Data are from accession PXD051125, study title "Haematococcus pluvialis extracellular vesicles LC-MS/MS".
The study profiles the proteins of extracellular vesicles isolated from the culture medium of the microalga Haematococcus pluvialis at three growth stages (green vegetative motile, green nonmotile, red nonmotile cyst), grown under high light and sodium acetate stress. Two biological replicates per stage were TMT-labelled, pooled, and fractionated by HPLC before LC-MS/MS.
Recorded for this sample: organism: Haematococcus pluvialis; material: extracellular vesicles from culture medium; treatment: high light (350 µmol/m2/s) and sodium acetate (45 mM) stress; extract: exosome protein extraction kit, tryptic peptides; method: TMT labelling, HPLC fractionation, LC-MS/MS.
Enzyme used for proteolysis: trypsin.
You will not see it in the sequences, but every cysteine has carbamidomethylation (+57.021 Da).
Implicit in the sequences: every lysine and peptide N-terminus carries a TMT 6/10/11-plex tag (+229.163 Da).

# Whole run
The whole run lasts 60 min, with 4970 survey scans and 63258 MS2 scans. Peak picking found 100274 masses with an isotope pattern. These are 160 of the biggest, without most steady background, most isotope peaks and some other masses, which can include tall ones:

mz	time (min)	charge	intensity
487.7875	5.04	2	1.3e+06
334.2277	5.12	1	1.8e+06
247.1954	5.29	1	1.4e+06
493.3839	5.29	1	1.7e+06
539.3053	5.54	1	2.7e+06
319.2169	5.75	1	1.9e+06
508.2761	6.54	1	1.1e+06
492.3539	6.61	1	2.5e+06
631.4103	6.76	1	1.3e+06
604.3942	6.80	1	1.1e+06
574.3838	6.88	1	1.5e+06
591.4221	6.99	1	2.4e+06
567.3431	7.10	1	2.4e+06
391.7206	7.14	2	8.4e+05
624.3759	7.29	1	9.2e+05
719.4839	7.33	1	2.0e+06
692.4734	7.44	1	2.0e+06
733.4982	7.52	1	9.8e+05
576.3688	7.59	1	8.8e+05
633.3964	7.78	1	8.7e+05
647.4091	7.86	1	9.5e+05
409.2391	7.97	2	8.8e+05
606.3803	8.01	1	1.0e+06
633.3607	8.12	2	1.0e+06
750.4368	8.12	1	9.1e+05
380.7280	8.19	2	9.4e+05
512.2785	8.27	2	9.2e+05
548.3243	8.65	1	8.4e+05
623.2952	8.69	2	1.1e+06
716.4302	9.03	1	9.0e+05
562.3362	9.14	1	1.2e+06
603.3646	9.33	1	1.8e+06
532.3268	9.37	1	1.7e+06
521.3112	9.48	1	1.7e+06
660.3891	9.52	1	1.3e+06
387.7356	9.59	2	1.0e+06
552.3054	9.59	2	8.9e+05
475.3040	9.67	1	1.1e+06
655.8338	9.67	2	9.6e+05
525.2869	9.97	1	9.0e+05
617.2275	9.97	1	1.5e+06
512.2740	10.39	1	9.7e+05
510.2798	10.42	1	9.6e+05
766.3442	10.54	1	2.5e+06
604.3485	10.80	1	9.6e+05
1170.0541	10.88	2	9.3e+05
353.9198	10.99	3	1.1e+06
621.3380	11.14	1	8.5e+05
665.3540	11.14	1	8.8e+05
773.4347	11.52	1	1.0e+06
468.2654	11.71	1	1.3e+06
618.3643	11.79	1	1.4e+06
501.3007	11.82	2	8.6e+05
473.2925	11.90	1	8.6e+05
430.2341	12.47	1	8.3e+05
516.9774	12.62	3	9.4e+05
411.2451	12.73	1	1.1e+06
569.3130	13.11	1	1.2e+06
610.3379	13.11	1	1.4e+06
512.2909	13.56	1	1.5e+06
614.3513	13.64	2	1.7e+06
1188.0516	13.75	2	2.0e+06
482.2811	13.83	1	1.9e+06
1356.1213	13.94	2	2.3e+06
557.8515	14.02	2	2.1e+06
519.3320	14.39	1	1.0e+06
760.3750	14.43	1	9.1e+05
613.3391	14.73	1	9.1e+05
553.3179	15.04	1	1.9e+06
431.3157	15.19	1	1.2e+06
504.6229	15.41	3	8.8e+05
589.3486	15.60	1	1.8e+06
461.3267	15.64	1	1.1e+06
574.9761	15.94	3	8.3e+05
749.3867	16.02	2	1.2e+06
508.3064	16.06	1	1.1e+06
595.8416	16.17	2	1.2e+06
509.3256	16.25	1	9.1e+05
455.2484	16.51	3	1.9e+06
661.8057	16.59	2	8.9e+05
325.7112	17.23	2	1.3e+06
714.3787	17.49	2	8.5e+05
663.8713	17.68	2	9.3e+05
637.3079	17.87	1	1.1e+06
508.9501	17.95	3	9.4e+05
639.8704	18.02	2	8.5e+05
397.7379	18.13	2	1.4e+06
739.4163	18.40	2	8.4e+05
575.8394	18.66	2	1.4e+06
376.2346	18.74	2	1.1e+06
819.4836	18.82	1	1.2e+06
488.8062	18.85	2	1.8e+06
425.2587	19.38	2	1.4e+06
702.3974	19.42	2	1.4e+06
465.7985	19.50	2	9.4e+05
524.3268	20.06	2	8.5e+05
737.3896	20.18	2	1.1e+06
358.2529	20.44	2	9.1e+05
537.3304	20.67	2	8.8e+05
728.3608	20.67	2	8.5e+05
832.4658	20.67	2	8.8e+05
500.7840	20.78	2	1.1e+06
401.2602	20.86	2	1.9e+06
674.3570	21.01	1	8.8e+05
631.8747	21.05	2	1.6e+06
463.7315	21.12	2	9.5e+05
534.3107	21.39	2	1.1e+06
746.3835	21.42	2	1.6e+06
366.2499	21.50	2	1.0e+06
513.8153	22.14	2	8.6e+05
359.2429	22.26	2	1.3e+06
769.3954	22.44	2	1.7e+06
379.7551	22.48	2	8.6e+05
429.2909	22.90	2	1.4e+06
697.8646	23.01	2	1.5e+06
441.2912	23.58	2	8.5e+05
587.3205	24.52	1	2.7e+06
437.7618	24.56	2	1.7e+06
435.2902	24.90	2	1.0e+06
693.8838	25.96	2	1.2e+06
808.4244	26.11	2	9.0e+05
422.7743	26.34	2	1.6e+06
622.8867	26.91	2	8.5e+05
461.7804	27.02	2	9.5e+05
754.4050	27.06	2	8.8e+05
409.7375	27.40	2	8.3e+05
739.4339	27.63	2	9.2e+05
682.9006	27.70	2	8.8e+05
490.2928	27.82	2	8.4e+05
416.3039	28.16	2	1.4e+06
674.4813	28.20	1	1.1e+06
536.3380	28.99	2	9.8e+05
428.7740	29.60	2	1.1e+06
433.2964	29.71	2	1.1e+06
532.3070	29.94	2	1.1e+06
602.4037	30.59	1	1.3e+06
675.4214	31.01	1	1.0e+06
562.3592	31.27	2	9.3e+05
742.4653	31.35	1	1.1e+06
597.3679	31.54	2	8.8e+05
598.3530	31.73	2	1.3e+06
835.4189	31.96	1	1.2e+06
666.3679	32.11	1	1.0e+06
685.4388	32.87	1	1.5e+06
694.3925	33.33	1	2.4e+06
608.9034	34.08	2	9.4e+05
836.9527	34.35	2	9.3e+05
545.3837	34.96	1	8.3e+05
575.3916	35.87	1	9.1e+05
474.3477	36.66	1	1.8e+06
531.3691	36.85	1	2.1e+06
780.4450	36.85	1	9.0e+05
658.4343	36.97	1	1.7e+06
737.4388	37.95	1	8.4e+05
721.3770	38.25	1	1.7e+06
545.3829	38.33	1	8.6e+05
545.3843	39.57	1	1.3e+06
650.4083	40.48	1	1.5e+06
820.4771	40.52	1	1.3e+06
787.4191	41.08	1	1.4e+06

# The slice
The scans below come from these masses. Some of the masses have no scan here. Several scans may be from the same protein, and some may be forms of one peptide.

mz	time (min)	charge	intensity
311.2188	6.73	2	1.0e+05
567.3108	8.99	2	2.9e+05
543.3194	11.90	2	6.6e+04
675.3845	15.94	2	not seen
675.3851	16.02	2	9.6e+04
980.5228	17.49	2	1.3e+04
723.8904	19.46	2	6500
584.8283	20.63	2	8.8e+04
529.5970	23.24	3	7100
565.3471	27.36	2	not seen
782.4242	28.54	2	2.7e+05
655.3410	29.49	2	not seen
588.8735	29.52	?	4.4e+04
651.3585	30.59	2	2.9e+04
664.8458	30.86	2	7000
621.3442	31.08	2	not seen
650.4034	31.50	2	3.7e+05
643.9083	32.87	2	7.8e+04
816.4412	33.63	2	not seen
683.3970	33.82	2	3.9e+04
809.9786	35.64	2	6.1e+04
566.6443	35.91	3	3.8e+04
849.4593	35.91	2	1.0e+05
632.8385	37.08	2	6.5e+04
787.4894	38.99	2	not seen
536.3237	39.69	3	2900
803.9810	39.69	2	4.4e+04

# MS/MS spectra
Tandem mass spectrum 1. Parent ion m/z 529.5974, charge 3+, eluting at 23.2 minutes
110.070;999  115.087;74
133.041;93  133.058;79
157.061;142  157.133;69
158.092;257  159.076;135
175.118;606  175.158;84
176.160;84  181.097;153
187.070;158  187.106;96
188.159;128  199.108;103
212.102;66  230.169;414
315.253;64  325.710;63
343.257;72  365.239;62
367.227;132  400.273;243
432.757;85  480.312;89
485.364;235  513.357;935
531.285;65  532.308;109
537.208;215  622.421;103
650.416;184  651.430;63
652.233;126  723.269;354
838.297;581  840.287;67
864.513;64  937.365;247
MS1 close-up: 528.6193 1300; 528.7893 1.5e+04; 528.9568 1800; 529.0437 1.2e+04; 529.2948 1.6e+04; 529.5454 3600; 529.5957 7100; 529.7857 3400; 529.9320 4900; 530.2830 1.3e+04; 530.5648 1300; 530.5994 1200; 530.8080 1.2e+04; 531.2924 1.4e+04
Possible peptides:
- IGLHVDADCSDR (99%)
Protein: Anticodon-binding domain-containing protein (HaLaN_23681, A0A699ZSB6, Haematococcus lacustris)
Assignments: 175.118 (y(1)), 537.208 (y(4)), 652.233 (y(5)), 723.269 (y(6)), 838.297 (y(7)), 937.365 (y(8)), 343.257 (b(1)), 400.273 (b(2)), 513.357 (b(3)), 650.416 (b(4)), 325.710 (b(4)^2+), 864.513 (b(6)), 432.757 (b(6)^2+), 158.092 (y(1)-NH3), 485.364 (a(3)), 622.421 (a(4)), 159.076 (internal DA-CO), 187.070 (internal DA), 110.070 (immonium H), 133.041 (immonium C(cam)), 230.169 (whole tag)

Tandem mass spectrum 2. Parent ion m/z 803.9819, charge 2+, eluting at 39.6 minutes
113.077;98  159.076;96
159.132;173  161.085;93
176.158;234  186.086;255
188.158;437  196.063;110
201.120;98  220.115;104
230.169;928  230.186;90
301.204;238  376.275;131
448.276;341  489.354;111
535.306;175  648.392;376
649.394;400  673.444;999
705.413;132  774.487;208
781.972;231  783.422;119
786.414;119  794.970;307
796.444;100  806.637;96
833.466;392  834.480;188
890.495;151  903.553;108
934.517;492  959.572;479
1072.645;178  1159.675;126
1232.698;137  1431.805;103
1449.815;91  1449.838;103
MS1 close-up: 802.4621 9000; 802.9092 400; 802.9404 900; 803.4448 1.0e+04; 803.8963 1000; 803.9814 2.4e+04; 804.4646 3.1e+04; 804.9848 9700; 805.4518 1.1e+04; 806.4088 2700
Possible peptides:
- AFSLGQTPSIK (99%)
Protein: F-ATPase gamma subunit (HaLaN_09492, A0A699YWJ4, Haematococcus lacustris)
Assignments: 376.275 (y(1)), 489.354 (y(2)), 673.444 (y(4)), 774.487 (y(5)), 959.572 (y(7)), 1072.645 (y(8)), 1159.675 (y(9)), 301.204 (b(1)), 448.276 (b(2)), 535.306 (b(3)), 648.392 (b(4)), 705.413 (b(5)), 833.466 (b(6)), 934.517 (b(7)), 794.970 (prec-H2O^2+), 186.086 (internal GQ), 230.169 (whole tag)

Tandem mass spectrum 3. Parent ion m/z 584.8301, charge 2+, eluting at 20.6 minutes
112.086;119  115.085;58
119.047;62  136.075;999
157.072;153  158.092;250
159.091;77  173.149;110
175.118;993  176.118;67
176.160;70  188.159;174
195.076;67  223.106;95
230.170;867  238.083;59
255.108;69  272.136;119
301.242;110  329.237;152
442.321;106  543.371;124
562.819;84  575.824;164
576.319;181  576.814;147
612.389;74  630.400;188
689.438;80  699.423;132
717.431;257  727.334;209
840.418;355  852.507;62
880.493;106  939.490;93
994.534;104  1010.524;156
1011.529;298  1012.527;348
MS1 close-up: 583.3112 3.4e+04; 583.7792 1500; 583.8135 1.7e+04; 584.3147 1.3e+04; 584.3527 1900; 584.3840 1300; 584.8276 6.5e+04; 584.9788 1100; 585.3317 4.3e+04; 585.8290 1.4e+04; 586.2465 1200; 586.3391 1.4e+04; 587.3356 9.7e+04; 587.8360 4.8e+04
Possible peptides:
- VLTSSYNR (99%)
Protein: F-ATPase gamma subunit (HaLaN_09492, A0A699YWJ4, Haematococcus lacustris)
Assignments: 175.118 (y(1)), 727.334 (y(6)), 840.418 (y(7)), 329.237 (b(1)), 442.321 (b(2)), 543.371 (b(3)), 630.400 (b(4)), 717.431 (b(5)), 880.493 (b(6)), 994.534 (b(7)), 158.092 (y(1)-NH3), 272.136 (y(2)-NH3), 612.389 (b(4)-H2O), 699.423 (b(5)-H2O), 301.242 (a(1)), 689.438 (a(5)), 575.824 (prec-H2O^2+), 576.319 (prec-NH3^2+), 112.086 (immonium R-NH3), 136.075 (immonium Y), 230.170 (whole tag)

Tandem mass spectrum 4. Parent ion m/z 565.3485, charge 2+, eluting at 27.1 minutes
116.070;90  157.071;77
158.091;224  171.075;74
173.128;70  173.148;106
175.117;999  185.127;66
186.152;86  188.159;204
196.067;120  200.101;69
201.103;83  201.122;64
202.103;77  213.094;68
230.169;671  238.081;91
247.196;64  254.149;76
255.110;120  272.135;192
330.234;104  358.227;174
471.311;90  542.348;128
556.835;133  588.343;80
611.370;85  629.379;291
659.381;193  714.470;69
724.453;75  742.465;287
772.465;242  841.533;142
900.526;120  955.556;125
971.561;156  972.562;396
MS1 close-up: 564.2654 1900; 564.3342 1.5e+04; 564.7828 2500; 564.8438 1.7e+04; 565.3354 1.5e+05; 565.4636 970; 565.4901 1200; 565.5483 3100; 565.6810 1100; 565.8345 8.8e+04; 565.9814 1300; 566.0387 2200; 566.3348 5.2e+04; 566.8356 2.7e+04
Possible peptides:
- QIASLVNR (99%)
Protein: fructose-bisphosphatase (HaLaN_13288, A0A699Z2K5, Haematococcus lacustris)
Assignments: 175.117 (y(1)), 588.343 (y(5)), 659.381 (y(6)), 772.465 (y(7)), 358.227 (b(1)), 471.311 (b(2)), 542.348 (b(3)), 629.379 (b(4)), 742.465 (b(5)), 841.533 (b(6)), 158.091 (y(1)-NH3), 272.135 (y(2)-NH3), 611.370 (b(4)-H2O), 724.453 (b(5)-H2O), 330.234 (a(1)), 714.470 (a(5)), 556.835 (prec-NH3^2+), 173.128 (internal SL-CO), 185.127 (internal IA), 201.122 (internal SL), 230.169 (whole tag)

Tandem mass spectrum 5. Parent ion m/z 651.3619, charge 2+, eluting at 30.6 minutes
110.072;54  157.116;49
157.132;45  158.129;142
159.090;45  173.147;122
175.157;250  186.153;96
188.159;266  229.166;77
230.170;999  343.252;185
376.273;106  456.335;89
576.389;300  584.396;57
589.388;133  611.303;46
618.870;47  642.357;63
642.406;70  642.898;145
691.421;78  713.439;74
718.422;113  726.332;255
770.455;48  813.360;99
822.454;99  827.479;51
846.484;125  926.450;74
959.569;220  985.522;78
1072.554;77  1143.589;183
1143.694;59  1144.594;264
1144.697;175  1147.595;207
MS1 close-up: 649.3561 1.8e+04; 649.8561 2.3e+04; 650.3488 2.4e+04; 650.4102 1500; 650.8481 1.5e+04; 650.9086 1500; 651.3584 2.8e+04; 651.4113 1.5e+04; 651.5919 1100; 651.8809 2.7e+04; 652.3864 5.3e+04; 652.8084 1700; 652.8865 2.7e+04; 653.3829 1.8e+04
Possible peptides:
- SYMDSLK (99%)
Protein: fructose-bisphosphatase (HaLaN_13288, A0A699Z2K5, Haematococcus lacustris)
Assignments: 376.273 (y(1)), 576.389 (y(3)), 691.421 (y(4)), 822.454 (y(5)), 985.522 (y(6)), 611.303 (b(3)), 726.332 (b(4)), 813.360 (b(5)), 926.450 (b(6)), 642.357 (prec-H2O^2+), 230.170 (whole tag)
Probable second peptide in the scan: ILQEGGVK, charge 2, m/z 651.41; its peaks: 456.335 (b(2)), 584.396 (b(3)), 589.388 (y(4)), 713.439 (b(4)), 718.422 (y(5)), 770.455 (b(5)), 827.479 (b(6)), 846.484 (y(6)), 959.569 (y(7))

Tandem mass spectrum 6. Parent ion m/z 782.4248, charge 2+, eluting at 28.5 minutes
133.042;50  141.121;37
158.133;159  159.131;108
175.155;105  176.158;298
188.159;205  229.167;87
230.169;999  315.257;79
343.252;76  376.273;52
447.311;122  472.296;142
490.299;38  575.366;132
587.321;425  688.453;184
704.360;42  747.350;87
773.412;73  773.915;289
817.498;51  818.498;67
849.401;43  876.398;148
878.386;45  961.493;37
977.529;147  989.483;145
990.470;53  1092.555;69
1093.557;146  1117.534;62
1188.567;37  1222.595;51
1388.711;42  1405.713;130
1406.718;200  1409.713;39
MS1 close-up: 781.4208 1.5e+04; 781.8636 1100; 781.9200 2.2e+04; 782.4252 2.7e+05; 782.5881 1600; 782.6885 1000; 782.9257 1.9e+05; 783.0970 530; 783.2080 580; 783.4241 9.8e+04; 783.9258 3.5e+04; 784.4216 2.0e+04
Possible peptides:
- LEDCELQAK (99%)
Protein: P-type Ca(2+) transporter (HaLaN_03654, A0A699YEU2, Haematococcus lacustris)
Assignments: 376.273 (y(1)), 447.311 (y(2)), 575.366 (y(3)), 688.453 (y(4)), 817.498 (y(5)), 977.529 (y(6)), 1092.555 (y(7)), 343.252 (b(1)), 472.296 (b(2)), 587.321 (b(3)), 747.350 (b(4)), 876.398 (b(5)), 989.483 (b(6)), 1117.534 (b(7)), 1188.567 (b(8)), 315.257 (a(1)), 773.412 (prec-H2O^2+), 773.915 (prec-NH3^2+), 133.042 (immonium C(cam)), 230.169 (whole tag)

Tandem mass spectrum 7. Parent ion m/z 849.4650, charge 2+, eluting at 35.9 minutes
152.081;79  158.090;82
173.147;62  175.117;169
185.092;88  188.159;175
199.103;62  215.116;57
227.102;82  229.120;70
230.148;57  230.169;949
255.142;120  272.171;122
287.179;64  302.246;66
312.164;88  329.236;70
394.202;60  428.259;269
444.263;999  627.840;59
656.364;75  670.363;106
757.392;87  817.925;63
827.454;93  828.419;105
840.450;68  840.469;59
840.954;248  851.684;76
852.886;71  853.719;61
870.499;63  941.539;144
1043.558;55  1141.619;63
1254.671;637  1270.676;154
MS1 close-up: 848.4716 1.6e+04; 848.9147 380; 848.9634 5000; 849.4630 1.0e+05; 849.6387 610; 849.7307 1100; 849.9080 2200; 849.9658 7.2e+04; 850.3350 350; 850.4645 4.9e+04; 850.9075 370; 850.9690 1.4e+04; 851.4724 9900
Possible peptides:
- VDPESATLVEVGPR (99%)
Protein: Brix domain-containing protein (HaLaN_17609, A0A699ZEB5, Haematococcus lacustris)
Assignments: 175.117 (y(1)), 272.171 (y(2)), 428.259 (y(4)), 656.364 (y(6)), 870.499 (y(8)), 941.539 (y(9)), 1254.671 (y(12)), 627.840 (y(12)^2+), 329.236 (b(1)), 444.263 (b(2)), 670.363 (b(4)), 757.392 (b(5)), 828.419 (b(6)), 1141.619 (b(9)), 1270.676 (b(10)), 158.090 (y(1)-NH3), 255.142 (y(2)-NH3), 312.164 (y(3)-NH3), 840.469 (prec-H2O^2+), 840.954 (prec-NH3^2+), 227.102 (internal PE), 230.169 (whole tag)

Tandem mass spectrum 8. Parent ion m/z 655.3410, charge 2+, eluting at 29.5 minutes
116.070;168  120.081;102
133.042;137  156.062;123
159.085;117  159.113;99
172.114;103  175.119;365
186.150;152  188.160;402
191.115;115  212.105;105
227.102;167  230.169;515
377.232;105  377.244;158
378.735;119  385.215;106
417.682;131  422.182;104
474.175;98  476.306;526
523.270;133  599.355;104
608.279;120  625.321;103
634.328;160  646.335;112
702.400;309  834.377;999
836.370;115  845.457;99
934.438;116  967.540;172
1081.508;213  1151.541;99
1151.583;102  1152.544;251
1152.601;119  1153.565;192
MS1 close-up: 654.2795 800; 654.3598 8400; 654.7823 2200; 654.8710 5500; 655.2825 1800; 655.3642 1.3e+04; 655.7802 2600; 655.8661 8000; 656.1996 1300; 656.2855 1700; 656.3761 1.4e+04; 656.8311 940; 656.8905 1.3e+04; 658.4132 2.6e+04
Possible peptides:
- FVPEVSCSR (98%)
Protein: Protein kinase domain-containing protein (HaLaN_21936, A0A699ZSN9, Haematococcus lacustris)
Assignments: 175.119 (y(1)), 422.182 (y(3)), 608.279 (y(5)), 834.377 (y(7)), 377.244 (b(1)), 476.306 (b(2)), 702.400 (b(4)), 646.335 (prec-H2O^2+), 120.081 (immonium F), 133.042 (immonium C(cam)), 230.169 (whole tag)

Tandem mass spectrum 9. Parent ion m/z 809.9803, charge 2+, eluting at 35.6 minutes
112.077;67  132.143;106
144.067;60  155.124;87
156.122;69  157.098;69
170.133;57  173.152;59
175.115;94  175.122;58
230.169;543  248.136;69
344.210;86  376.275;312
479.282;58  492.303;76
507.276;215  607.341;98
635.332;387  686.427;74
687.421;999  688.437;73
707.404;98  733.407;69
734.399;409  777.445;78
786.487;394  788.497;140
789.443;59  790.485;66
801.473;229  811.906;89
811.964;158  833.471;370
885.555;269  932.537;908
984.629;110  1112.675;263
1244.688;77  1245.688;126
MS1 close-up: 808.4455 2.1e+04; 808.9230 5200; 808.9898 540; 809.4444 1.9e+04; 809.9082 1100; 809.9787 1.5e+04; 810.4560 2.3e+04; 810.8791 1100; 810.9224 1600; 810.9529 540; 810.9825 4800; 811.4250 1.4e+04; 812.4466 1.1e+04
Possible peptides:
- NYQVVVPVDK (99%)
Protein: Brix domain-containing protein (HaLaN_17609, A0A699ZEB5, Haematococcus lacustris)
Assignments: 376.275 (y(1)), 687.421 (y(4)), 786.487 (y(5)), 885.555 (y(6)), 984.629 (y(7)), 1112.675 (y(8)), 344.210 (b(1)), 507.276 (b(2)), 635.332 (b(3)), 734.399 (b(4)), 833.471 (b(5)), 932.537 (b(6)), 479.282 (a(2)), 607.341 (a(3)), 801.473 (prec-NH3^2+), 230.169 (whole tag)

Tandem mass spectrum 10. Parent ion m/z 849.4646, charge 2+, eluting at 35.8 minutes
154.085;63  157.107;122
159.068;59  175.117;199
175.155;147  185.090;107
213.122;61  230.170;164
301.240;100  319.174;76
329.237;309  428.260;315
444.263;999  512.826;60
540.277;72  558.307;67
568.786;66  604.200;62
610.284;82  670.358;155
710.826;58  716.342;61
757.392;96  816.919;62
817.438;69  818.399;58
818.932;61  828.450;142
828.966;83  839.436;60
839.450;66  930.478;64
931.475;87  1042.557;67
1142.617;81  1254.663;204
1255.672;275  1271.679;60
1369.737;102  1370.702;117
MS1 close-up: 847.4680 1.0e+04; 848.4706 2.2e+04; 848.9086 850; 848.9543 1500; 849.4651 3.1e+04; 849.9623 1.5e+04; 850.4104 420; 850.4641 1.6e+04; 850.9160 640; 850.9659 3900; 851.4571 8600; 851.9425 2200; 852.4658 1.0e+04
The same precursor as scan 7 and at about the same time. Shared peaks include that scan's b(1), b(2), b(4), b(5), y(1), y(4) and y(12).
Possible peptides:
- VDPESATLVEVGPR (99%)
Protein: Brix domain-containing protein (HaLaN_17609, A0A699ZEB5, Haematococcus lacustris)
Assignments: 175.117 (y(1)), 428.260 (y(4)), 1254.663 (y(12)), 329.237 (b(1)), 444.263 (b(2)), 670.358 (b(4)), 757.392 (b(5)), 1042.557 (b(8)), 1369.737 (b(11)), 157.107 (y(1)-H2O), 540.277 (y(5)-NH3), 301.240 (a(1)), 230.170 (whole tag), 1255.672 (y(12) isotope)

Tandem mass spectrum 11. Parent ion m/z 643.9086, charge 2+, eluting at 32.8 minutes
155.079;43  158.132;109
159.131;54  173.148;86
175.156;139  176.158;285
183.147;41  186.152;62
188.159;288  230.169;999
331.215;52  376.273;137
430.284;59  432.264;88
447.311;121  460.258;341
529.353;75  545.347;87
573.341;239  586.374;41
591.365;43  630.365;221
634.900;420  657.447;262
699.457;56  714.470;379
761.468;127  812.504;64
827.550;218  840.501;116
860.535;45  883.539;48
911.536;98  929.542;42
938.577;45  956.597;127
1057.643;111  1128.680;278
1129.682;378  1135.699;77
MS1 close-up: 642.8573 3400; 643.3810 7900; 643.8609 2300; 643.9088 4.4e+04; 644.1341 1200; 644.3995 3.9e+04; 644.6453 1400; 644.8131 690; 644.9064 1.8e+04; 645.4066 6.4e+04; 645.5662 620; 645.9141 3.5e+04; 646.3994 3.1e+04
Possible peptides:
- TELGPLAK (99%)
Protein: P-type Ca(2+) transporter (HaLaN_03654, A0A699YEU2, Haematococcus lacustris)
Assignments: 376.273 (y(1)), 447.311 (y(2)), 657.447 (y(4)), 714.470 (y(5)), 827.550 (y(6)), 956.597 (y(7)), 331.215 (b(1)), 460.258 (b(2)), 573.341 (b(3)), 630.365 (b(4)), 840.501 (b(6)), 911.536 (b(7)), 430.284 (y(2)-NH3), 938.577 (y(7)-H2O), 432.264 (a(2)), 545.347 (a(3)), 812.504 (a(6)), 883.539 (a(7)), 634.900 (prec-H2O^2+), 230.169 (whole tag)

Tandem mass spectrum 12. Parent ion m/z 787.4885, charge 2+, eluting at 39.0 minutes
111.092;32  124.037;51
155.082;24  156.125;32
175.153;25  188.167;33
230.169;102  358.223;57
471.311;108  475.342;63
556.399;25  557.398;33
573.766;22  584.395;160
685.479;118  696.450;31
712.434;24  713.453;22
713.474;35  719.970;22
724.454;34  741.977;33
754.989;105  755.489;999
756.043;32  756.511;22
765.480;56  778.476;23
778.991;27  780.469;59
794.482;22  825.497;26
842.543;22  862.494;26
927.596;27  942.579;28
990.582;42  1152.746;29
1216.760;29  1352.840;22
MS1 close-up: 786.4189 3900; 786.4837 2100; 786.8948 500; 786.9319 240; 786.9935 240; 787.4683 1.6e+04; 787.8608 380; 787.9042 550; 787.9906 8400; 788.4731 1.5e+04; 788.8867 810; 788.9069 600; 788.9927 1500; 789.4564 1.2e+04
Possible peptides:
- QLLGM[Oxidation]TPIVK (99%)
Protein: Uncharacterized protein (HaLaN_17267, A0A699ZE99, Haematococcus lacustris)
Assignments: 475.342 (y(2)), 685.479 (y(4)), 990.582 (y(7)), 1216.760 (y(9)), 358.223 (b(1)), 471.311 (b(2)), 584.395 (b(3)), 1152.746 (y(9)-CH4SO), 724.454 (b(5)-CH4SO), 825.497 (b(6)-CH4SO), 556.399 (a(3)), 755.489 (prec-CH4SO^2+), 778.476 (prec-H2O^2+), 230.169 (whole tag)

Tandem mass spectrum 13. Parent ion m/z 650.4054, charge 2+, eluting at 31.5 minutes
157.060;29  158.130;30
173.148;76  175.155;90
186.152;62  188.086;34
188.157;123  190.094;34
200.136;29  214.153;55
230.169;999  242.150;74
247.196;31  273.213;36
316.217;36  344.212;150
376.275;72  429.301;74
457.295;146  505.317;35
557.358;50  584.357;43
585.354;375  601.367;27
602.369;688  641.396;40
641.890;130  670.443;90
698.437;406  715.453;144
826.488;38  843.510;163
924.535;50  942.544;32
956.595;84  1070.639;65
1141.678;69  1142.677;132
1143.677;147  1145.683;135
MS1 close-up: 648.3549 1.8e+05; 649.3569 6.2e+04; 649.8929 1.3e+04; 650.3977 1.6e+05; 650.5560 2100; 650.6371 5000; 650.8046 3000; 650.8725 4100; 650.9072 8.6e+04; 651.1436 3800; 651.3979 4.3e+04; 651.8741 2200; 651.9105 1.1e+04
Possible peptides:
- NIQIPEK (95%)
Protein: fructose-bisphosphatase (HaLaN_13288, A0A699Z2K5, Haematococcus lacustris)
Assignments: 376.275 (y(1)), 505.317 (y(2)), 602.369 (y(3)), 715.453 (y(4)), 843.510 (y(5)), 956.595 (y(6)), 344.212 (b(1)), 457.295 (b(2)), 585.354 (b(3)), 698.437 (b(4)), 924.535 (b(6)), 584.357 (y(3)-H2O), 826.488 (y(5)-NH3), 316.217 (a(1)), 429.301 (a(2)), 557.358 (a(3)), 670.443 (a(4)), 641.396 (prec-H2O^2+), 641.890 (prec-NH3^2+), 214.153 (internal IQ-CO), 242.150 (internal IQ), 230.169 (whole tag)

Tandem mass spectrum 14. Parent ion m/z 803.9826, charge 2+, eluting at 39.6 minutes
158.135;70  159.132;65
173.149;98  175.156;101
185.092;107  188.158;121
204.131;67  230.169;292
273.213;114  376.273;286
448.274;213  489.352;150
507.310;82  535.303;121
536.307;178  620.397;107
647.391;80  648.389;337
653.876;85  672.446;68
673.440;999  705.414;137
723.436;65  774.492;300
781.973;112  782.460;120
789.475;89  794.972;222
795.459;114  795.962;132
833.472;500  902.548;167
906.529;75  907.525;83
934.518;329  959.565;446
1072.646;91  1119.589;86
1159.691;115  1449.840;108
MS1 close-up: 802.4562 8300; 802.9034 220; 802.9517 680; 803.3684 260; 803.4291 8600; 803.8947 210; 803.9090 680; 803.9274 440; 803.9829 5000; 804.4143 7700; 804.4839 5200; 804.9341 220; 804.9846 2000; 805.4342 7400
Same precursor as scan 2 and at about the same time. Recurring here: scan 2's b(7), y(1), y(2), y(4), y(5), y(7), y(8) and y(9).
Possible peptides:
- AFSLGQTPSIK (99%)
Protein: F-ATPase gamma subunit (HaLaN_09492, A0A699YWJ4, Haematococcus lacustris)
Assignments: 376.273 (y(1)), 489.352 (y(2)), 673.440 (y(4)), 774.492 (y(5)), 902.548 (y(6)), 959.565 (y(7)), 1072.646 (y(8)), 1159.691 (y(9)), 653.876 (y(10)^2+), 448.274 (b(2)), 535.303 (b(3)), 648.389 (b(4)), 705.414 (b(5)), 833.472 (b(6)), 934.518 (b(7)), 273.213 (a(1)), 507.310 (a(3)), 620.397 (a(4)), 794.972 (prec-H2O^2+), 795.459 (prec-NH3^2+), 185.092 (internal PS), 230.169 (whole tag), 795.962 (prec-NH3^2+ isotope)

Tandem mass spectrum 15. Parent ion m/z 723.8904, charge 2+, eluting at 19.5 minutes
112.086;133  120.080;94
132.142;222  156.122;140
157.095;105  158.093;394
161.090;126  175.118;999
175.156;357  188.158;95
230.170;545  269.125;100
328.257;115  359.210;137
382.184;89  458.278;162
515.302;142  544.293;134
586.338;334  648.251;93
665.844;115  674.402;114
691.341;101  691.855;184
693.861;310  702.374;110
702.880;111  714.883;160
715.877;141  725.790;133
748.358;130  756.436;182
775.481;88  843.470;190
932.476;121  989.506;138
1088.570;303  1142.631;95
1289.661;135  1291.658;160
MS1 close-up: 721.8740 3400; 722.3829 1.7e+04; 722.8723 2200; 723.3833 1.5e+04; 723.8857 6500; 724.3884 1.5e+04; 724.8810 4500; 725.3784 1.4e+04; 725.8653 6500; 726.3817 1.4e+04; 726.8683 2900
Possible peptides:
- EVGALGSTQAER (99%)
Protein: Helicase-associated domain-containing protein (HaLaN_02969, A0A699YFL4, Haematococcus lacustris)
Assignments: 175.118 (y(1)), 691.341 (y(6)), 748.358 (y(7)), 932.476 (y(9)), 989.506 (y(10)), 1088.570 (y(11)), 359.210 (b(1)), 458.278 (b(2)), 515.302 (b(3)), 586.338 (b(4)), 756.436 (b(6)), 843.470 (b(7)), 158.093 (y(1)-NH3), 714.883 (prec-H2O^2+), 157.095 (internal VG), 112.086 (immonium R-NH3), 230.170 (whole tag)

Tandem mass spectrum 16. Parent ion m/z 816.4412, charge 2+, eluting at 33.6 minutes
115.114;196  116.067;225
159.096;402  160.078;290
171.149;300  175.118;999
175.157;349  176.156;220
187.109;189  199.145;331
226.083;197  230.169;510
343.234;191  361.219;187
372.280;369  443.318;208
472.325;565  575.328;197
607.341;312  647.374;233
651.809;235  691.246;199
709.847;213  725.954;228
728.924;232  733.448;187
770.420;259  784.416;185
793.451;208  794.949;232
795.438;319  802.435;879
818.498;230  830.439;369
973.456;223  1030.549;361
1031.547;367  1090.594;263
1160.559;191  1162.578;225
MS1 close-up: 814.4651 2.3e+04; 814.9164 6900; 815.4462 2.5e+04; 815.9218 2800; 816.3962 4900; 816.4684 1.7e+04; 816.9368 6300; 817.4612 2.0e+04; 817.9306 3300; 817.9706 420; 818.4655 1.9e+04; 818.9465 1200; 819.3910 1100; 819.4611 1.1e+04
Possible peptides:
- GLSDLDSQDVVVR (90%)
Protein: C-CAP/cofactor C-like domain-containing protein (HaLaN_28900, A0A6A0AC03, Haematococcus lacustris)
Assignments: 175.118 (y(1)), 472.325 (y(4)), 802.435 (y(7)), 1030.549 (y(9)), 830.439 (b(6)), 1160.559 (b(9)), 372.280 (a(2)), 230.169 (whole tag), 1031.547 (y(9) isotope)

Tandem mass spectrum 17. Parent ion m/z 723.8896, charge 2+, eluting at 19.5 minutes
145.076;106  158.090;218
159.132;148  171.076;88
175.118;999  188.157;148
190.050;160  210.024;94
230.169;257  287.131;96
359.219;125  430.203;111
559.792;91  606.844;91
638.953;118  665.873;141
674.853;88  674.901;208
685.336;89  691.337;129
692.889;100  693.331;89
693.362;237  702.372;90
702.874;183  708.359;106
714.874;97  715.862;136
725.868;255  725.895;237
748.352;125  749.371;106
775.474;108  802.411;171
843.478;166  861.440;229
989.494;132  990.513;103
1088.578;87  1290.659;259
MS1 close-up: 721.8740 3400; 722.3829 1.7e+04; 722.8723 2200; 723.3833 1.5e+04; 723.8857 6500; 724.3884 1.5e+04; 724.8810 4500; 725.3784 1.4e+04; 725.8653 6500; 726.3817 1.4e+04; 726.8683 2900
The same precursor as scan 15 and at about the same time. The peaks in common include that scan's b(1), b(7), y(1), y(6), y(7), y(10) and y(11).
Possible peptides:
- EVGALGSTQAER (99%)
Protein: Helicase-associated domain-containing protein (HaLaN_02969, A0A699YFL4, Haematococcus lacustris)
Assignments: 175.118 (y(1)), 691.337 (y(6)), 748.352 (y(7)), 861.440 (y(8)), 989.494 (y(10)), 1088.578 (y(11)), 359.219 (b(1)), 843.478 (b(7)), 158.090 (y(1)-NH3), 287.131 (y(2)-NH3), 714.874 (prec-H2O^2+), 230.169 (whole tag)

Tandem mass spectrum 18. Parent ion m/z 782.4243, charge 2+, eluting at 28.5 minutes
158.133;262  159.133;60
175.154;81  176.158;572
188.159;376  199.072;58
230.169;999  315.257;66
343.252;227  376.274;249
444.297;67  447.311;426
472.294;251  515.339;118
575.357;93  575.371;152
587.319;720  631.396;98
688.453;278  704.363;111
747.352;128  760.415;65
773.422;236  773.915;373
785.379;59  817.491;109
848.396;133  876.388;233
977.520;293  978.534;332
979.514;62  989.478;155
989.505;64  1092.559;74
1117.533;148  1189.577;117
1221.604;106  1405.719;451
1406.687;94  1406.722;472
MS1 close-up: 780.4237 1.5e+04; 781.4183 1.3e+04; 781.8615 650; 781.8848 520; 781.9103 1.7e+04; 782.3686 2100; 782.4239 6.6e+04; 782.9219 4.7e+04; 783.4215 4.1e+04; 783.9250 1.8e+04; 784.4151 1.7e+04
Same precursor as scan 6 and at about the same time. Recurring here: scan 6's b(7), y(1), y(2), y(3), y(4), y(5), y(6) and y(7).
Possible peptides:
- LEDCELQAK (99%)
Protein: P-type Ca(2+) transporter (HaLaN_03654, A0A699YEU2, Haematococcus lacustris)
Assignments: 376.274 (y(1)), 447.311 (y(2)), 575.371 (y(3)), 688.453 (y(4)), 817.491 (y(5)), 977.520 (y(6)), 1092.559 (y(7)), 1221.604 (y(8)), 343.252 (b(1)), 472.294 (b(2)), 587.319 (b(3)), 747.352 (b(4)), 876.388 (b(5)), 989.478 (b(6)), 1117.533 (b(7)), 315.257 (a(1)), 444.297 (a(2)), 848.396 (a(5)), 773.422 (prec-H2O^2+), 773.915 (prec-NH3^2+), 230.169 (whole tag)

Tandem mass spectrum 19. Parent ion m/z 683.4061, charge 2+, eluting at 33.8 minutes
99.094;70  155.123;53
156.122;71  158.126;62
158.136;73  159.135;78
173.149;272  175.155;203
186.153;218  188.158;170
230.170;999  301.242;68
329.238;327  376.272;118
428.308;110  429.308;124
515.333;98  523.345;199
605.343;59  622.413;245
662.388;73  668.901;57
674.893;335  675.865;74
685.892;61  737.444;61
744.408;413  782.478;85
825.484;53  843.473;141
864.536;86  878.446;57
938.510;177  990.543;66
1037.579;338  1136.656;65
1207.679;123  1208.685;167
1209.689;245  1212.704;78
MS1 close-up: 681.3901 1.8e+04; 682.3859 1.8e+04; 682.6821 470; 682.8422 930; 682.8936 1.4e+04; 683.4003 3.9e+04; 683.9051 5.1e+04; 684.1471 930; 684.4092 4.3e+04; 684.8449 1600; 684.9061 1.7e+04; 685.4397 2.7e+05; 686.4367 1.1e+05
Possible peptides:
- VVSNDVFK (99%)
Protein: fructose-bisphosphatase (HaLaN_13288, A0A699Z2K5, Haematococcus lacustris)
Assignments: 376.272 (y(1)), 523.345 (y(2)), 622.413 (y(3)), 737.444 (y(4)), 938.510 (y(6)), 1037.579 (y(7)), 329.238 (b(1)), 428.308 (b(2)), 515.333 (b(3)), 744.408 (b(5)), 843.473 (b(6)), 990.543 (b(7)), 301.242 (a(1)), 674.893 (prec-NH3^2+), 230.170 (whole tag)

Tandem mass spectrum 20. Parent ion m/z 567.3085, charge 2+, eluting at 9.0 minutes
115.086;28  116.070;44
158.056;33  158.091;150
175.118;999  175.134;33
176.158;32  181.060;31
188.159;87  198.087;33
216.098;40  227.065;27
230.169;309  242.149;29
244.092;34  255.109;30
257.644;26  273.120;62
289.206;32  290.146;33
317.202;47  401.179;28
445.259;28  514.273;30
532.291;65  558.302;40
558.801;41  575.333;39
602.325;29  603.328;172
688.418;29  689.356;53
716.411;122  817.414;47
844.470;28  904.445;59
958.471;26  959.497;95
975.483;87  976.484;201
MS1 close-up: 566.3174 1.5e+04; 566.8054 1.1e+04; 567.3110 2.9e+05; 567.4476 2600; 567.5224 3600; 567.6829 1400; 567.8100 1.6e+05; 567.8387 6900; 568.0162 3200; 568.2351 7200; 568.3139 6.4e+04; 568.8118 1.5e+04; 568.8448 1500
Possible peptides:
- SQSAIQDR (99%)
Protein: ABC transporter domain-containing protein (HaLaN_02574, A0A699YXI4, Haematococcus lacustris)
Assignments: 175.118 (y(1)), 290.146 (y(2)), 602.325 (y(5)), 689.356 (y(6)), 817.414 (y(7)), 317.202 (b(1)), 445.259 (b(2)), 532.291 (b(3)), 603.328 (b(4)), 716.411 (b(5)), 844.470 (b(6)), 959.497 (b(7)), 158.091 (y(1)-NH3), 273.120 (y(2)-NH3), 401.179 (y(3)-NH3), 289.206 (a(1)), 575.333 (a(4)), 688.418 (a(5)), 558.302 (prec-H2O^2+), 198.087 (internal QS-H2O), 216.098 (internal QS), 242.149 (internal IQ), 244.092 (internal QD), 230.169 (whole tag), 558.801 (prec-H2O^2+ isotope)

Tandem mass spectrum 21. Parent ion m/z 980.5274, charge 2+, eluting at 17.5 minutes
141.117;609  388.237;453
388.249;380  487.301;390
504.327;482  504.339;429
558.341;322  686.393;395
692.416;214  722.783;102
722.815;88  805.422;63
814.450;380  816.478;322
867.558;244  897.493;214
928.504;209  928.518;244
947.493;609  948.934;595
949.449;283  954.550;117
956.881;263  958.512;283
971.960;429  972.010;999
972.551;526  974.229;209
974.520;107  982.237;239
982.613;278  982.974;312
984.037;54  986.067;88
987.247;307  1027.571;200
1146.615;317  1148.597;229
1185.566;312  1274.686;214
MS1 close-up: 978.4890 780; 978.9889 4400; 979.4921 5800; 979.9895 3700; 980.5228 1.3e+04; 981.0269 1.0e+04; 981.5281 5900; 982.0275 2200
Possible peptides:
- TGVAGAQNVQGEDQK (99%)
Protein: fructose-bisphosphatase (HaLaN_13288, A0A699Z2K5, Haematococcus lacustris)
Assignments: 504.339 (y(2)), 805.422 (y(5)), 1146.615 (y(8)), 388.237 (b(2)), 487.301 (b(3)), 558.341 (b(4)), 686.393 (b(6)), 814.450 (b(7)), 928.504 (b(8)), 1027.571 (b(9)), 972.010 (prec-NH3^2+)

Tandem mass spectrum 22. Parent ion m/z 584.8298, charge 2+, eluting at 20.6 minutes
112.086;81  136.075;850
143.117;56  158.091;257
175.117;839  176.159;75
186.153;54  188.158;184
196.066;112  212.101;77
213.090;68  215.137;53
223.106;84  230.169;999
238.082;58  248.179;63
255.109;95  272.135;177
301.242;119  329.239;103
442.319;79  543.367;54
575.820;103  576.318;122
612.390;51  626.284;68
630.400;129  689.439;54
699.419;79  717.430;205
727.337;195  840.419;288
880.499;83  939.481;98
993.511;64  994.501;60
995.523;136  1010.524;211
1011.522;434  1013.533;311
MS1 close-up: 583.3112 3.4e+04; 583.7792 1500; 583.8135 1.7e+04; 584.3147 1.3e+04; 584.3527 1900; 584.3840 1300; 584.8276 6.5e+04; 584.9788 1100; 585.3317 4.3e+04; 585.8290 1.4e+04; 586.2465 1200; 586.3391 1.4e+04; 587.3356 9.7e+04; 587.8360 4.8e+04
The same precursor as scan 3 and at about the same time. The peaks in common include scan 3's b(2), b(3), b(4), b(5), b(6), y(1), y(6) and y(7).
Possible peptides:
- VLTSSYNR (99%)
Protein: F-ATPase gamma subunit (HaLaN_09492, A0A699YWJ4, Haematococcus lacustris)
Assignments: 175.117 (y(1)), 626.284 (y(5)), 727.337 (y(6)), 840.419 (y(7)), 329.239 (b(1)), 442.319 (b(2)), 543.367 (b(3)), 630.400 (b(4)), 717.430 (b(5)), 880.499 (b(6)), 158.091 (y(1)-NH3), 272.135 (y(2)-NH3), 612.390 (b(4)-H2O), 699.419 (b(5)-H2O), 301.242 (a(1)), 689.439 (a(5)), 575.820 (prec-H2O^2+), 576.318 (prec-NH3^2+), 215.137 (internal LT), 112.086 (immonium R-NH3), 136.075 (immonium Y), 230.169 (whole tag)

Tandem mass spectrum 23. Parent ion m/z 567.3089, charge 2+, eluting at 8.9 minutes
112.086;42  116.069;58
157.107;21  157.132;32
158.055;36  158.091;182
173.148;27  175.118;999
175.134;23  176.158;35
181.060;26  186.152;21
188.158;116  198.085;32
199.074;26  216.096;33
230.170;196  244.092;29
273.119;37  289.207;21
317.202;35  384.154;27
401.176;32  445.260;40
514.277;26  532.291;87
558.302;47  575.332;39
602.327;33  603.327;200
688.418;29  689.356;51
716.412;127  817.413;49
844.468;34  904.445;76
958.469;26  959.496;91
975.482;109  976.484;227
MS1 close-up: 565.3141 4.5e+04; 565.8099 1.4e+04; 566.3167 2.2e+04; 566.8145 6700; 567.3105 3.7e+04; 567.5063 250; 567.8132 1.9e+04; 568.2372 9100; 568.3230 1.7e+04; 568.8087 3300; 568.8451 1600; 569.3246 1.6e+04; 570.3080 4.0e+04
Same precursor as scan 20 and at about the same time. The peaks in common include scan 20's b(4), b(5), b(6), b(7), y(1), y(5), y(6) and y(7).
Possible peptides:
- SQSAIQDR (99%)
Protein: ABC transporter domain-containing protein (HaLaN_02574, A0A699YXI4, Haematococcus lacustris)
Assignments: 175.118 (y(1)), 602.327 (y(5)), 689.356 (y(6)), 817.413 (y(7)), 317.202 (b(1)), 445.260 (b(2)), 532.291 (b(3)), 603.327 (b(4)), 716.412 (b(5)), 844.468 (b(6)), 959.496 (b(7)), 157.107 (y(1)-H2O), 158.091 (y(1)-NH3), 273.119 (y(2)-NH3), 401.176 (y(3)-NH3), 514.277 (b(3)-H2O), 289.207 (a(1)), 575.332 (a(4)), 688.418 (a(5)), 558.302 (prec-H2O^2+), 198.085 (internal QS-H2O), 216.096 (internal QS), 244.092 (internal QD), 112.086 (immonium R-NH3), 230.170 (whole tag)

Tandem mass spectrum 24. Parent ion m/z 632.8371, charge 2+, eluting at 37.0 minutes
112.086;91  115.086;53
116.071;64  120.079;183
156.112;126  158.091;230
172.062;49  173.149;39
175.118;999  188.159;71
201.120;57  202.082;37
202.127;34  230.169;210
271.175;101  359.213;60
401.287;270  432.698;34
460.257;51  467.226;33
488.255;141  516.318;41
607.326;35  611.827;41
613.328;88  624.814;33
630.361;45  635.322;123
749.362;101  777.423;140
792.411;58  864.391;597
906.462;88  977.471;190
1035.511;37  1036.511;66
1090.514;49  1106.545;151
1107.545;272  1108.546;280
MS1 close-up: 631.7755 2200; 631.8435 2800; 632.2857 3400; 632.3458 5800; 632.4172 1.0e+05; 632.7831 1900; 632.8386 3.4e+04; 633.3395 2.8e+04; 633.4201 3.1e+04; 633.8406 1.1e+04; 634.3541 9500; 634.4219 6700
Possible peptides:
- EEFNDLLR (99%)
Protein: EF-hand domain-containing protein (HaLaN_00896, A0A699YK00, Haematococcus lacustris)
Assignments: 175.118 (y(1)), 401.287 (y(3)), 516.318 (y(4)), 630.361 (y(5)), 777.423 (y(6)), 906.462 (y(7)), 359.213 (b(1)), 488.255 (b(2)), 635.322 (b(3)), 749.362 (b(4)), 864.391 (b(5)), 977.471 (b(6)), 158.091 (y(1)-NH3), 271.175 (y(2)-NH3), 613.328 (y(5)-NH3), 460.257 (a(2)), 607.326 (a(3)), 112.086 (immonium R-NH3), 120.079 (immonium F), 230.169 (whole tag)

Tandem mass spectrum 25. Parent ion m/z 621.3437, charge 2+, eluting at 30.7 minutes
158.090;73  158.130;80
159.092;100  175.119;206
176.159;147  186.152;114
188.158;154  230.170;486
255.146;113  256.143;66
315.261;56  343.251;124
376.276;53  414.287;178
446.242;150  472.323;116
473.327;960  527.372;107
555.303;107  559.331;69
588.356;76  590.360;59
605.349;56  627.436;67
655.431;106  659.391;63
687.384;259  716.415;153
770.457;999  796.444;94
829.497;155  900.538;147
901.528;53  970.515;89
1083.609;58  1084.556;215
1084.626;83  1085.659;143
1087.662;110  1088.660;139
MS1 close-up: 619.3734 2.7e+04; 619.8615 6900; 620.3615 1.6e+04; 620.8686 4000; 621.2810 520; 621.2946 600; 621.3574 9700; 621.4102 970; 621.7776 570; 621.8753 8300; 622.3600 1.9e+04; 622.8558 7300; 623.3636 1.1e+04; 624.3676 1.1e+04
Possible peptides:
- TDLQPWPR (70%)
- another sequence or form (30%)
Protein: Uncharacterized protein (HaLaN_17267, A0A699ZE99, Haematococcus lacustris), if the peptide is right
Assignments: 175.119 (y(1)), 555.303 (y(4)), 796.444 (y(6)), 446.242 (b(2)), 559.331 (b(3)), 687.384 (b(4)), 970.515 (b(6)), 158.090 (y(1)-NH3), 255.146 (y(2)-NH3), 659.391 (a(4)), 159.092 (immonium W), 230.170 (whole tag)

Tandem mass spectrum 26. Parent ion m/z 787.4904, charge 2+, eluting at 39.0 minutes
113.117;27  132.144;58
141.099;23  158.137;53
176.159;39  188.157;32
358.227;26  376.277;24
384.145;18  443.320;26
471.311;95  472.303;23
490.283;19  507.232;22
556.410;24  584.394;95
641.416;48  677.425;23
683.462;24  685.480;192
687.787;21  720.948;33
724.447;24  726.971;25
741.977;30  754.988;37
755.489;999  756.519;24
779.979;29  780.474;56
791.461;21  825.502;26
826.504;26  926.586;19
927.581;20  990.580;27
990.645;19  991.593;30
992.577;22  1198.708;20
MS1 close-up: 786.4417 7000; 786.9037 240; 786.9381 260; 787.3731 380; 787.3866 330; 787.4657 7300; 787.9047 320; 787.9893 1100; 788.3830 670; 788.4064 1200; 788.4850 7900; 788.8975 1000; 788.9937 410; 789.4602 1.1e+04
The same precursor as scan 12 and at about the same time. The peaks in common include scan 12's b(1), b(2), b(3), y(4) and y(7).
Possible peptides:
- QLLGM[Oxidation]TPIVK (99%)
Protein: Uncharacterized protein (HaLaN_17267, A0A699ZE99, Haematococcus lacustris)
Assignments: 376.277 (y(1)), 685.480 (y(4)), 990.580 (y(7)), 358.227 (b(1)), 471.311 (b(2)), 584.394 (b(3)), 641.416 (b(4)), 1198.708 (b(9)), 926.586 (y(7)-CH4SO), 825.502 (b(6)-CH4SO), 443.320 (a(2)), 755.489 (prec-CH4SO^2+), 826.504 (b(6)-CH4SO isotope), 927.581 (y(7)-CH4SO isotope)

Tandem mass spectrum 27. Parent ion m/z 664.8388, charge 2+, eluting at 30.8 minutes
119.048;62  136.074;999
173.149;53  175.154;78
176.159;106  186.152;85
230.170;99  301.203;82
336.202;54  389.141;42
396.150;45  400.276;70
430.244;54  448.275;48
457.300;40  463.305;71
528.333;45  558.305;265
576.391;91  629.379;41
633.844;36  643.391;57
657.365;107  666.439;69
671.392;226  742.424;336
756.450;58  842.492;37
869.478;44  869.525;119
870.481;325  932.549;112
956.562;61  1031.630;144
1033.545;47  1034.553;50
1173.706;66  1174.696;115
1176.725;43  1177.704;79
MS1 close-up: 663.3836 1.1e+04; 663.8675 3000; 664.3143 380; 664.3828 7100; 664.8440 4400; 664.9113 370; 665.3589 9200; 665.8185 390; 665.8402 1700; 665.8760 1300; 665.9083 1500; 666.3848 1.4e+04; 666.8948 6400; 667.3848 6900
Possible peptides:
- EAQLAQYNY (98%)
Protein: Anticodon-binding domain-containing protein (HaLaN_23681, A0A699ZSB6, Haematococcus lacustris)
Assignments: 430.244 (b(2)), 558.305 (b(3)), 671.392 (b(4)), 742.424 (b(5)), 870.481 (b(6)), 1033.545 (b(7)), 643.391 (a(4)), 842.492 (a(6)), 136.074 (immonium Y), 230.170 (whole tag), 1034.553 (b(7) isotope)

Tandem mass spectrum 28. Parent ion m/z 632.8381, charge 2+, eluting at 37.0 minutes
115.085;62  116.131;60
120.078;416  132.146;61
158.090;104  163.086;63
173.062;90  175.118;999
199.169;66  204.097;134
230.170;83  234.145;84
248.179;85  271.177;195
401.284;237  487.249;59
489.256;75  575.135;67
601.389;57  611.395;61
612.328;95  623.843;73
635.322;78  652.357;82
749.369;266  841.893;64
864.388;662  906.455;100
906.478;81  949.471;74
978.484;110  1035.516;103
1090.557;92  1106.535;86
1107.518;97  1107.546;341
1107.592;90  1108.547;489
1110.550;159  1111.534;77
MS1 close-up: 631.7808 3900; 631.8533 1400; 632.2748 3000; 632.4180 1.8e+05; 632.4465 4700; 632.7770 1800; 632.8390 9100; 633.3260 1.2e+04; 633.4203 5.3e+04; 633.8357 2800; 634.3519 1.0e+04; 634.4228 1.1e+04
Same precursor as scan 24 and at about the same time. Shared peaks include scan 24's b(3), b(4), b(5), y(1), y(3) and y(7).
Possible peptides:
- EEFNDLLR (90%)
Protein: EF-hand domain-containing protein (HaLaN_00896, A0A699YK00, Haematococcus lacustris)
Assignments: 175.118 (y(1)), 401.284 (y(3)), 906.478 (y(7)), 635.322 (b(3)), 749.369 (b(4)), 864.388 (b(5)), 1090.557 (b(7)), 158.090 (y(1)-NH3), 271.177 (y(2)-NH3), 623.843 (prec-H2O^2+), 120.078 (immonium F), 230.170 (whole tag)

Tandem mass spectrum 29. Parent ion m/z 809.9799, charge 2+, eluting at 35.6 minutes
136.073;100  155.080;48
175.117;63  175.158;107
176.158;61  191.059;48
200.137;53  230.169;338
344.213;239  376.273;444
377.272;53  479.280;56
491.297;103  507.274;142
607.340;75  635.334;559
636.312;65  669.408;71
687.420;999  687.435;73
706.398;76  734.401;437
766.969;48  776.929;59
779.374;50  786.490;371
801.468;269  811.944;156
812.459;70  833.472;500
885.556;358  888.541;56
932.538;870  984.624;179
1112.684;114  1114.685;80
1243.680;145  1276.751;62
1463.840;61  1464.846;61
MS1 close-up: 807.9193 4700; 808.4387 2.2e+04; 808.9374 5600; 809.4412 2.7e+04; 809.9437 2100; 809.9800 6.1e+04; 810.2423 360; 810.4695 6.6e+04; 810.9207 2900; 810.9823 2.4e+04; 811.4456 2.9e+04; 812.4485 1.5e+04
Same precursor as scan 9 and at about the same time. Recurring here: that scan's b(5), b(6), y(1), y(4), y(5), y(6), y(7) and y(8).
Possible peptides:
- NYQVVVPVDK (99%)
Protein: Brix domain-containing protein (HaLaN_17609, A0A699ZEB5, Haematococcus lacustris)
Assignments: 376.273 (y(1)), 491.297 (y(2)), 687.420 (y(4)), 786.490 (y(5)), 885.556 (y(6)), 984.624 (y(7)), 1112.684 (y(8)), 344.213 (b(1)), 507.274 (b(2)), 635.334 (b(3)), 734.401 (b(4)), 833.472 (b(5)), 932.538 (b(6)), 1243.680 (b(9)), 669.408 (y(4)-H2O), 479.280 (a(2)), 607.340 (a(3)), 801.468 (prec-NH3^2+), 136.073 (immonium Y), 230.169 (whole tag)

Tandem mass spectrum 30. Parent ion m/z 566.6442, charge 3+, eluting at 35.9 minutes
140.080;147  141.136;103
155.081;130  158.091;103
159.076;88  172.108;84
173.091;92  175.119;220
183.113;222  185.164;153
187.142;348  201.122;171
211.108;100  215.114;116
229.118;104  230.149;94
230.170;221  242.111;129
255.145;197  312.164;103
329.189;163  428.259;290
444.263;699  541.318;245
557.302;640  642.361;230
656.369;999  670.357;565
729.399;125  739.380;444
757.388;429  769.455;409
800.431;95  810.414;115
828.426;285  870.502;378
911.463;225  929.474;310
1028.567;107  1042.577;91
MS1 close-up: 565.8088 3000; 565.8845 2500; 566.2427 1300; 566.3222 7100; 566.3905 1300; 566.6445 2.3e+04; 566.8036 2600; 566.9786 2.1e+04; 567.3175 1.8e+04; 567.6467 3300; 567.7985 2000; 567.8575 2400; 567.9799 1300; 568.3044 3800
Same neutral mass as scan 10, at another charge and at about the same time. The peaks in common include scan 10's b(2), b(4), b(5), y(1) and y(4).
Possible peptides:
- VDPESATLVEVGPR (99%)
Protein: Brix domain-containing protein (HaLaN_17609, A0A699ZEB5, Haematococcus lacustris)
Assignments: 175.119 (y(1)), 329.189 (y(3)), 428.259 (y(4)), 557.302 (y(5)), 656.369 (y(6)), 769.455 (y(7)), 870.502 (y(8)), 1028.567 (y(10)), 444.263 (b(2)), 541.318 (b(3)), 670.357 (b(4)), 757.388 (b(5)), 828.426 (b(6)), 929.474 (b(7)), 158.091 (y(1)-NH3), 255.145 (y(2)-NH3), 312.164 (y(3)-NH3), 739.380 (b(5)-H2O), 810.414 (b(6)-H2O), 911.463 (b(7)-H2O), 642.361 (a(4)), 729.399 (a(5)), 800.431 (a(6)), 155.081 (internal GP), 159.076 (internal SA), 173.091 (internal AT), 201.122 (internal VE-CO), 211.108 (internal VE-H2O), 229.118 (internal VE), 230.170 (whole tag)

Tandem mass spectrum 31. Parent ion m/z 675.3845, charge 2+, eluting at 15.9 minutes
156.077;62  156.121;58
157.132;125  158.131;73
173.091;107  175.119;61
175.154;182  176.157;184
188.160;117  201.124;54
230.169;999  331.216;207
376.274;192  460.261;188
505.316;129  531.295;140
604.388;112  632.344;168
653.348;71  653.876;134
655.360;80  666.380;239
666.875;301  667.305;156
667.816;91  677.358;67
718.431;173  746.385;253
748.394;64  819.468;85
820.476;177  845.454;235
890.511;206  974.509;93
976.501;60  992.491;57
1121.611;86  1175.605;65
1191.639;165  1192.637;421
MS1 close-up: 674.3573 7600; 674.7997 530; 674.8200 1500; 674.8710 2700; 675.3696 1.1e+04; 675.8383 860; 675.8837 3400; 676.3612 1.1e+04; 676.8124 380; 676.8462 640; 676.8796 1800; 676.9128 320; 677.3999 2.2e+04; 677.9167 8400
Possible peptides:
- TEATNVEK (99%)
Protein: DNA2/NAM7 helicase-like C-terminal domain-containing protein (HaLaN_07100, A0A699YNL5, Haematococcus lacustris)
Assignments: 376.274 (y(1)), 505.316 (y(2)), 604.388 (y(3)), 718.431 (y(4)), 819.468 (y(5)), 890.511 (y(6)), 331.216 (b(1)), 460.261 (b(2)), 531.295 (b(3)), 632.344 (b(4)), 746.385 (b(5)), 845.454 (b(6)), 666.380 (prec-H2O^2+), 666.875 (prec-NH3^2+), 173.091 (internal AT), 230.169 (whole tag)

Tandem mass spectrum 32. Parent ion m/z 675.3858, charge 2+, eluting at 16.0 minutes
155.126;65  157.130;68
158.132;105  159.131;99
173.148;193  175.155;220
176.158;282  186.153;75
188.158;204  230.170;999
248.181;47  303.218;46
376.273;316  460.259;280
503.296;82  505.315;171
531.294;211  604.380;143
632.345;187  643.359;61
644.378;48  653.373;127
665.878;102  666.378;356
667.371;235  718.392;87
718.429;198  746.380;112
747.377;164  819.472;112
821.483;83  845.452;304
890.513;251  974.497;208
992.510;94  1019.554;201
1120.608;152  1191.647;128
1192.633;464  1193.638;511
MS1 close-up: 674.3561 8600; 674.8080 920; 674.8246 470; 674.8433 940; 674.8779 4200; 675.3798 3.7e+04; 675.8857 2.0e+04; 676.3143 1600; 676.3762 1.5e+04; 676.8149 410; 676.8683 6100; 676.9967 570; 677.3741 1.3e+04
The same precursor as scan 31 and at about the same time. Shared peaks include that scan's b(5), b(6), y(1), y(2), y(3), y(4), y(5) and y(6).
Possible peptides:
- TEATNVEK (99%)
Protein: DNA2/NAM7 helicase-like C-terminal domain-containing protein (HaLaN_07100, A0A699YNL5, Haematococcus lacustris)
Assignments: 376.273 (y(1)), 505.315 (y(2)), 604.380 (y(3)), 718.429 (y(4)), 819.472 (y(5)), 890.513 (y(6)), 1019.554 (y(7)), 460.259 (b(2)), 531.294 (b(3)), 632.345 (b(4)), 746.380 (b(5)), 845.452 (b(6)), 974.497 (b(7)), 303.218 (a(1)), 503.296 (a(3)), 718.392 (a(5)), 666.378 (prec-H2O^2+), 230.170 (whole tag)

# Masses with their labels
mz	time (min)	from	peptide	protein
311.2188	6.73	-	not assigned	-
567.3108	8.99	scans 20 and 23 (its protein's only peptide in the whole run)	SQSAIQDR	ABC transporter domain-containing protein (A0A699YXI4) (rests on one peptide)
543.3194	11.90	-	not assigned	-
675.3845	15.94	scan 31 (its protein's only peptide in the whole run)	TEATNVEK	DNA2/NAM7 helicase-like C-terminal domain-containing protein (A0A699YNL5) (rests on one peptide)
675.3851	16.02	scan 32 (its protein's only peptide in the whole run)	TEATNVEK	DNA2/NAM7 helicase-like C-terminal domain-containing protein (A0A699YNL5) (rests on one peptide)
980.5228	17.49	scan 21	TGVAGAQNVQGEDQK	fructose-bisphosphatase (A0A699Z2K5)
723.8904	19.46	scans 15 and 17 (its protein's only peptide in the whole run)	EVGALGSTQAER	Helicase-associated domain-containing protein (A0A699YFL4) (rests on one peptide)
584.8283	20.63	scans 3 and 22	VLTSSYNR	F-ATPase gamma subunit (A0A699YWJ4)
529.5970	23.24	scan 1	IGLHVDADCSDR	Anticodon-binding domain-containing protein (A0A699ZSB6)
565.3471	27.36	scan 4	QIASLVNR	fructose-bisphosphatase (A0A699Z2K5)
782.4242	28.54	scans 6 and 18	LEDCELQAK	P-type Ca(2+) transporter (A0A699YEU2)
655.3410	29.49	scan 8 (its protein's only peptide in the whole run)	FVPEVSCSR	Protein kinase domain-containing protein (A0A699ZSN9) (rests on one peptide)
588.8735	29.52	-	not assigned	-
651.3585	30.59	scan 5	SYMDSLK	fructose-bisphosphatase (A0A699Z2K5)
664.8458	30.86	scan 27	EAQLAQYNY	Anticodon-binding domain-containing protein (A0A699ZSB6)
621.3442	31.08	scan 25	TDLQPWPR (uncertain)	Uncharacterized protein (A0A699ZE99), if the peptide is right
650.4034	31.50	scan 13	NIQIPEK	fructose-bisphosphatase (A0A699Z2K5)
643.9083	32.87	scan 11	TELGPLAK	P-type Ca(2+) transporter (A0A699YEU2)
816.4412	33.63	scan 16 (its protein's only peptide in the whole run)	GLSDLDSQDVVVR	C-CAP/cofactor C-like domain-containing protein (A0A6A0AC03) (rests on one peptide)
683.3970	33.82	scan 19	VVSNDVFK	fructose-bisphosphatase (A0A699Z2K5)
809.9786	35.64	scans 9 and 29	NYQVVVPVDK	Brix domain-containing protein (A0A699ZEB5)
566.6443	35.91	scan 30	VDPESATLVEVGPR	Brix domain-containing protein (A0A699ZEB5)
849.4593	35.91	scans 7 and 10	VDPESATLVEVGPR	Brix domain-containing protein (A0A699ZEB5)
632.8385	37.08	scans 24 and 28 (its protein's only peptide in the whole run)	EEFNDLLR	EF-hand domain-containing protein (A0A699YK00) (rests on one peptide)
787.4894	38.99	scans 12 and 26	QLLGM[Oxidation]TPIVK	Uncharacterized protein (A0A699ZE99)
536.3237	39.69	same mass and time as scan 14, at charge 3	AFSLGQTPSIK	F-ATPase gamma subunit (A0A699YWJ4)
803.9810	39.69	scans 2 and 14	AFSLGQTPSIK	F-ATPase gamma subunit (A0A699YWJ4)

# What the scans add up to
- Scans 1 and 27: 2 peptides of Anticodon-binding domain-containing protein (HaLaN_23681, A0A699ZSB6, Haematococcus lacustris). These scans cover residues 65-76 and 84-92 of its 108 residues.
- Scans 2, 3, 14 and 22: 2 peptides of F-ATPase gamma subunit (HaLaN_09492, A0A699YWJ4, Haematococcus lacustris). These scans cover residues 174-184 and 331-338 of its 360 residues.
- Scans 4, 5, 13, 19 and 21: 5 peptides of fructose-bisphosphatase (HaLaN_13288, A0A699Z2K5, Haematococcus lacustris). These scans cover residues 92-99, 106-120, 124-131, 260-266 and 286-292 of its 395 residues.
- Scans 6, 11 and 18: 2 peptides of P-type Ca(2+) transporter (HaLaN_03654, A0A699YEU2, Haematococcus lacustris). These scans cover residues 203-211 and 620-627 of its 1024 residues.
- Scans 7, 9, 10, 29 and 30: 2 peptides of Brix domain-containing protein (HaLaN_17609, A0A699ZEB5, Haematococcus lacustris). These scans cover residues 212-221 and 224-237 of its 317 residues.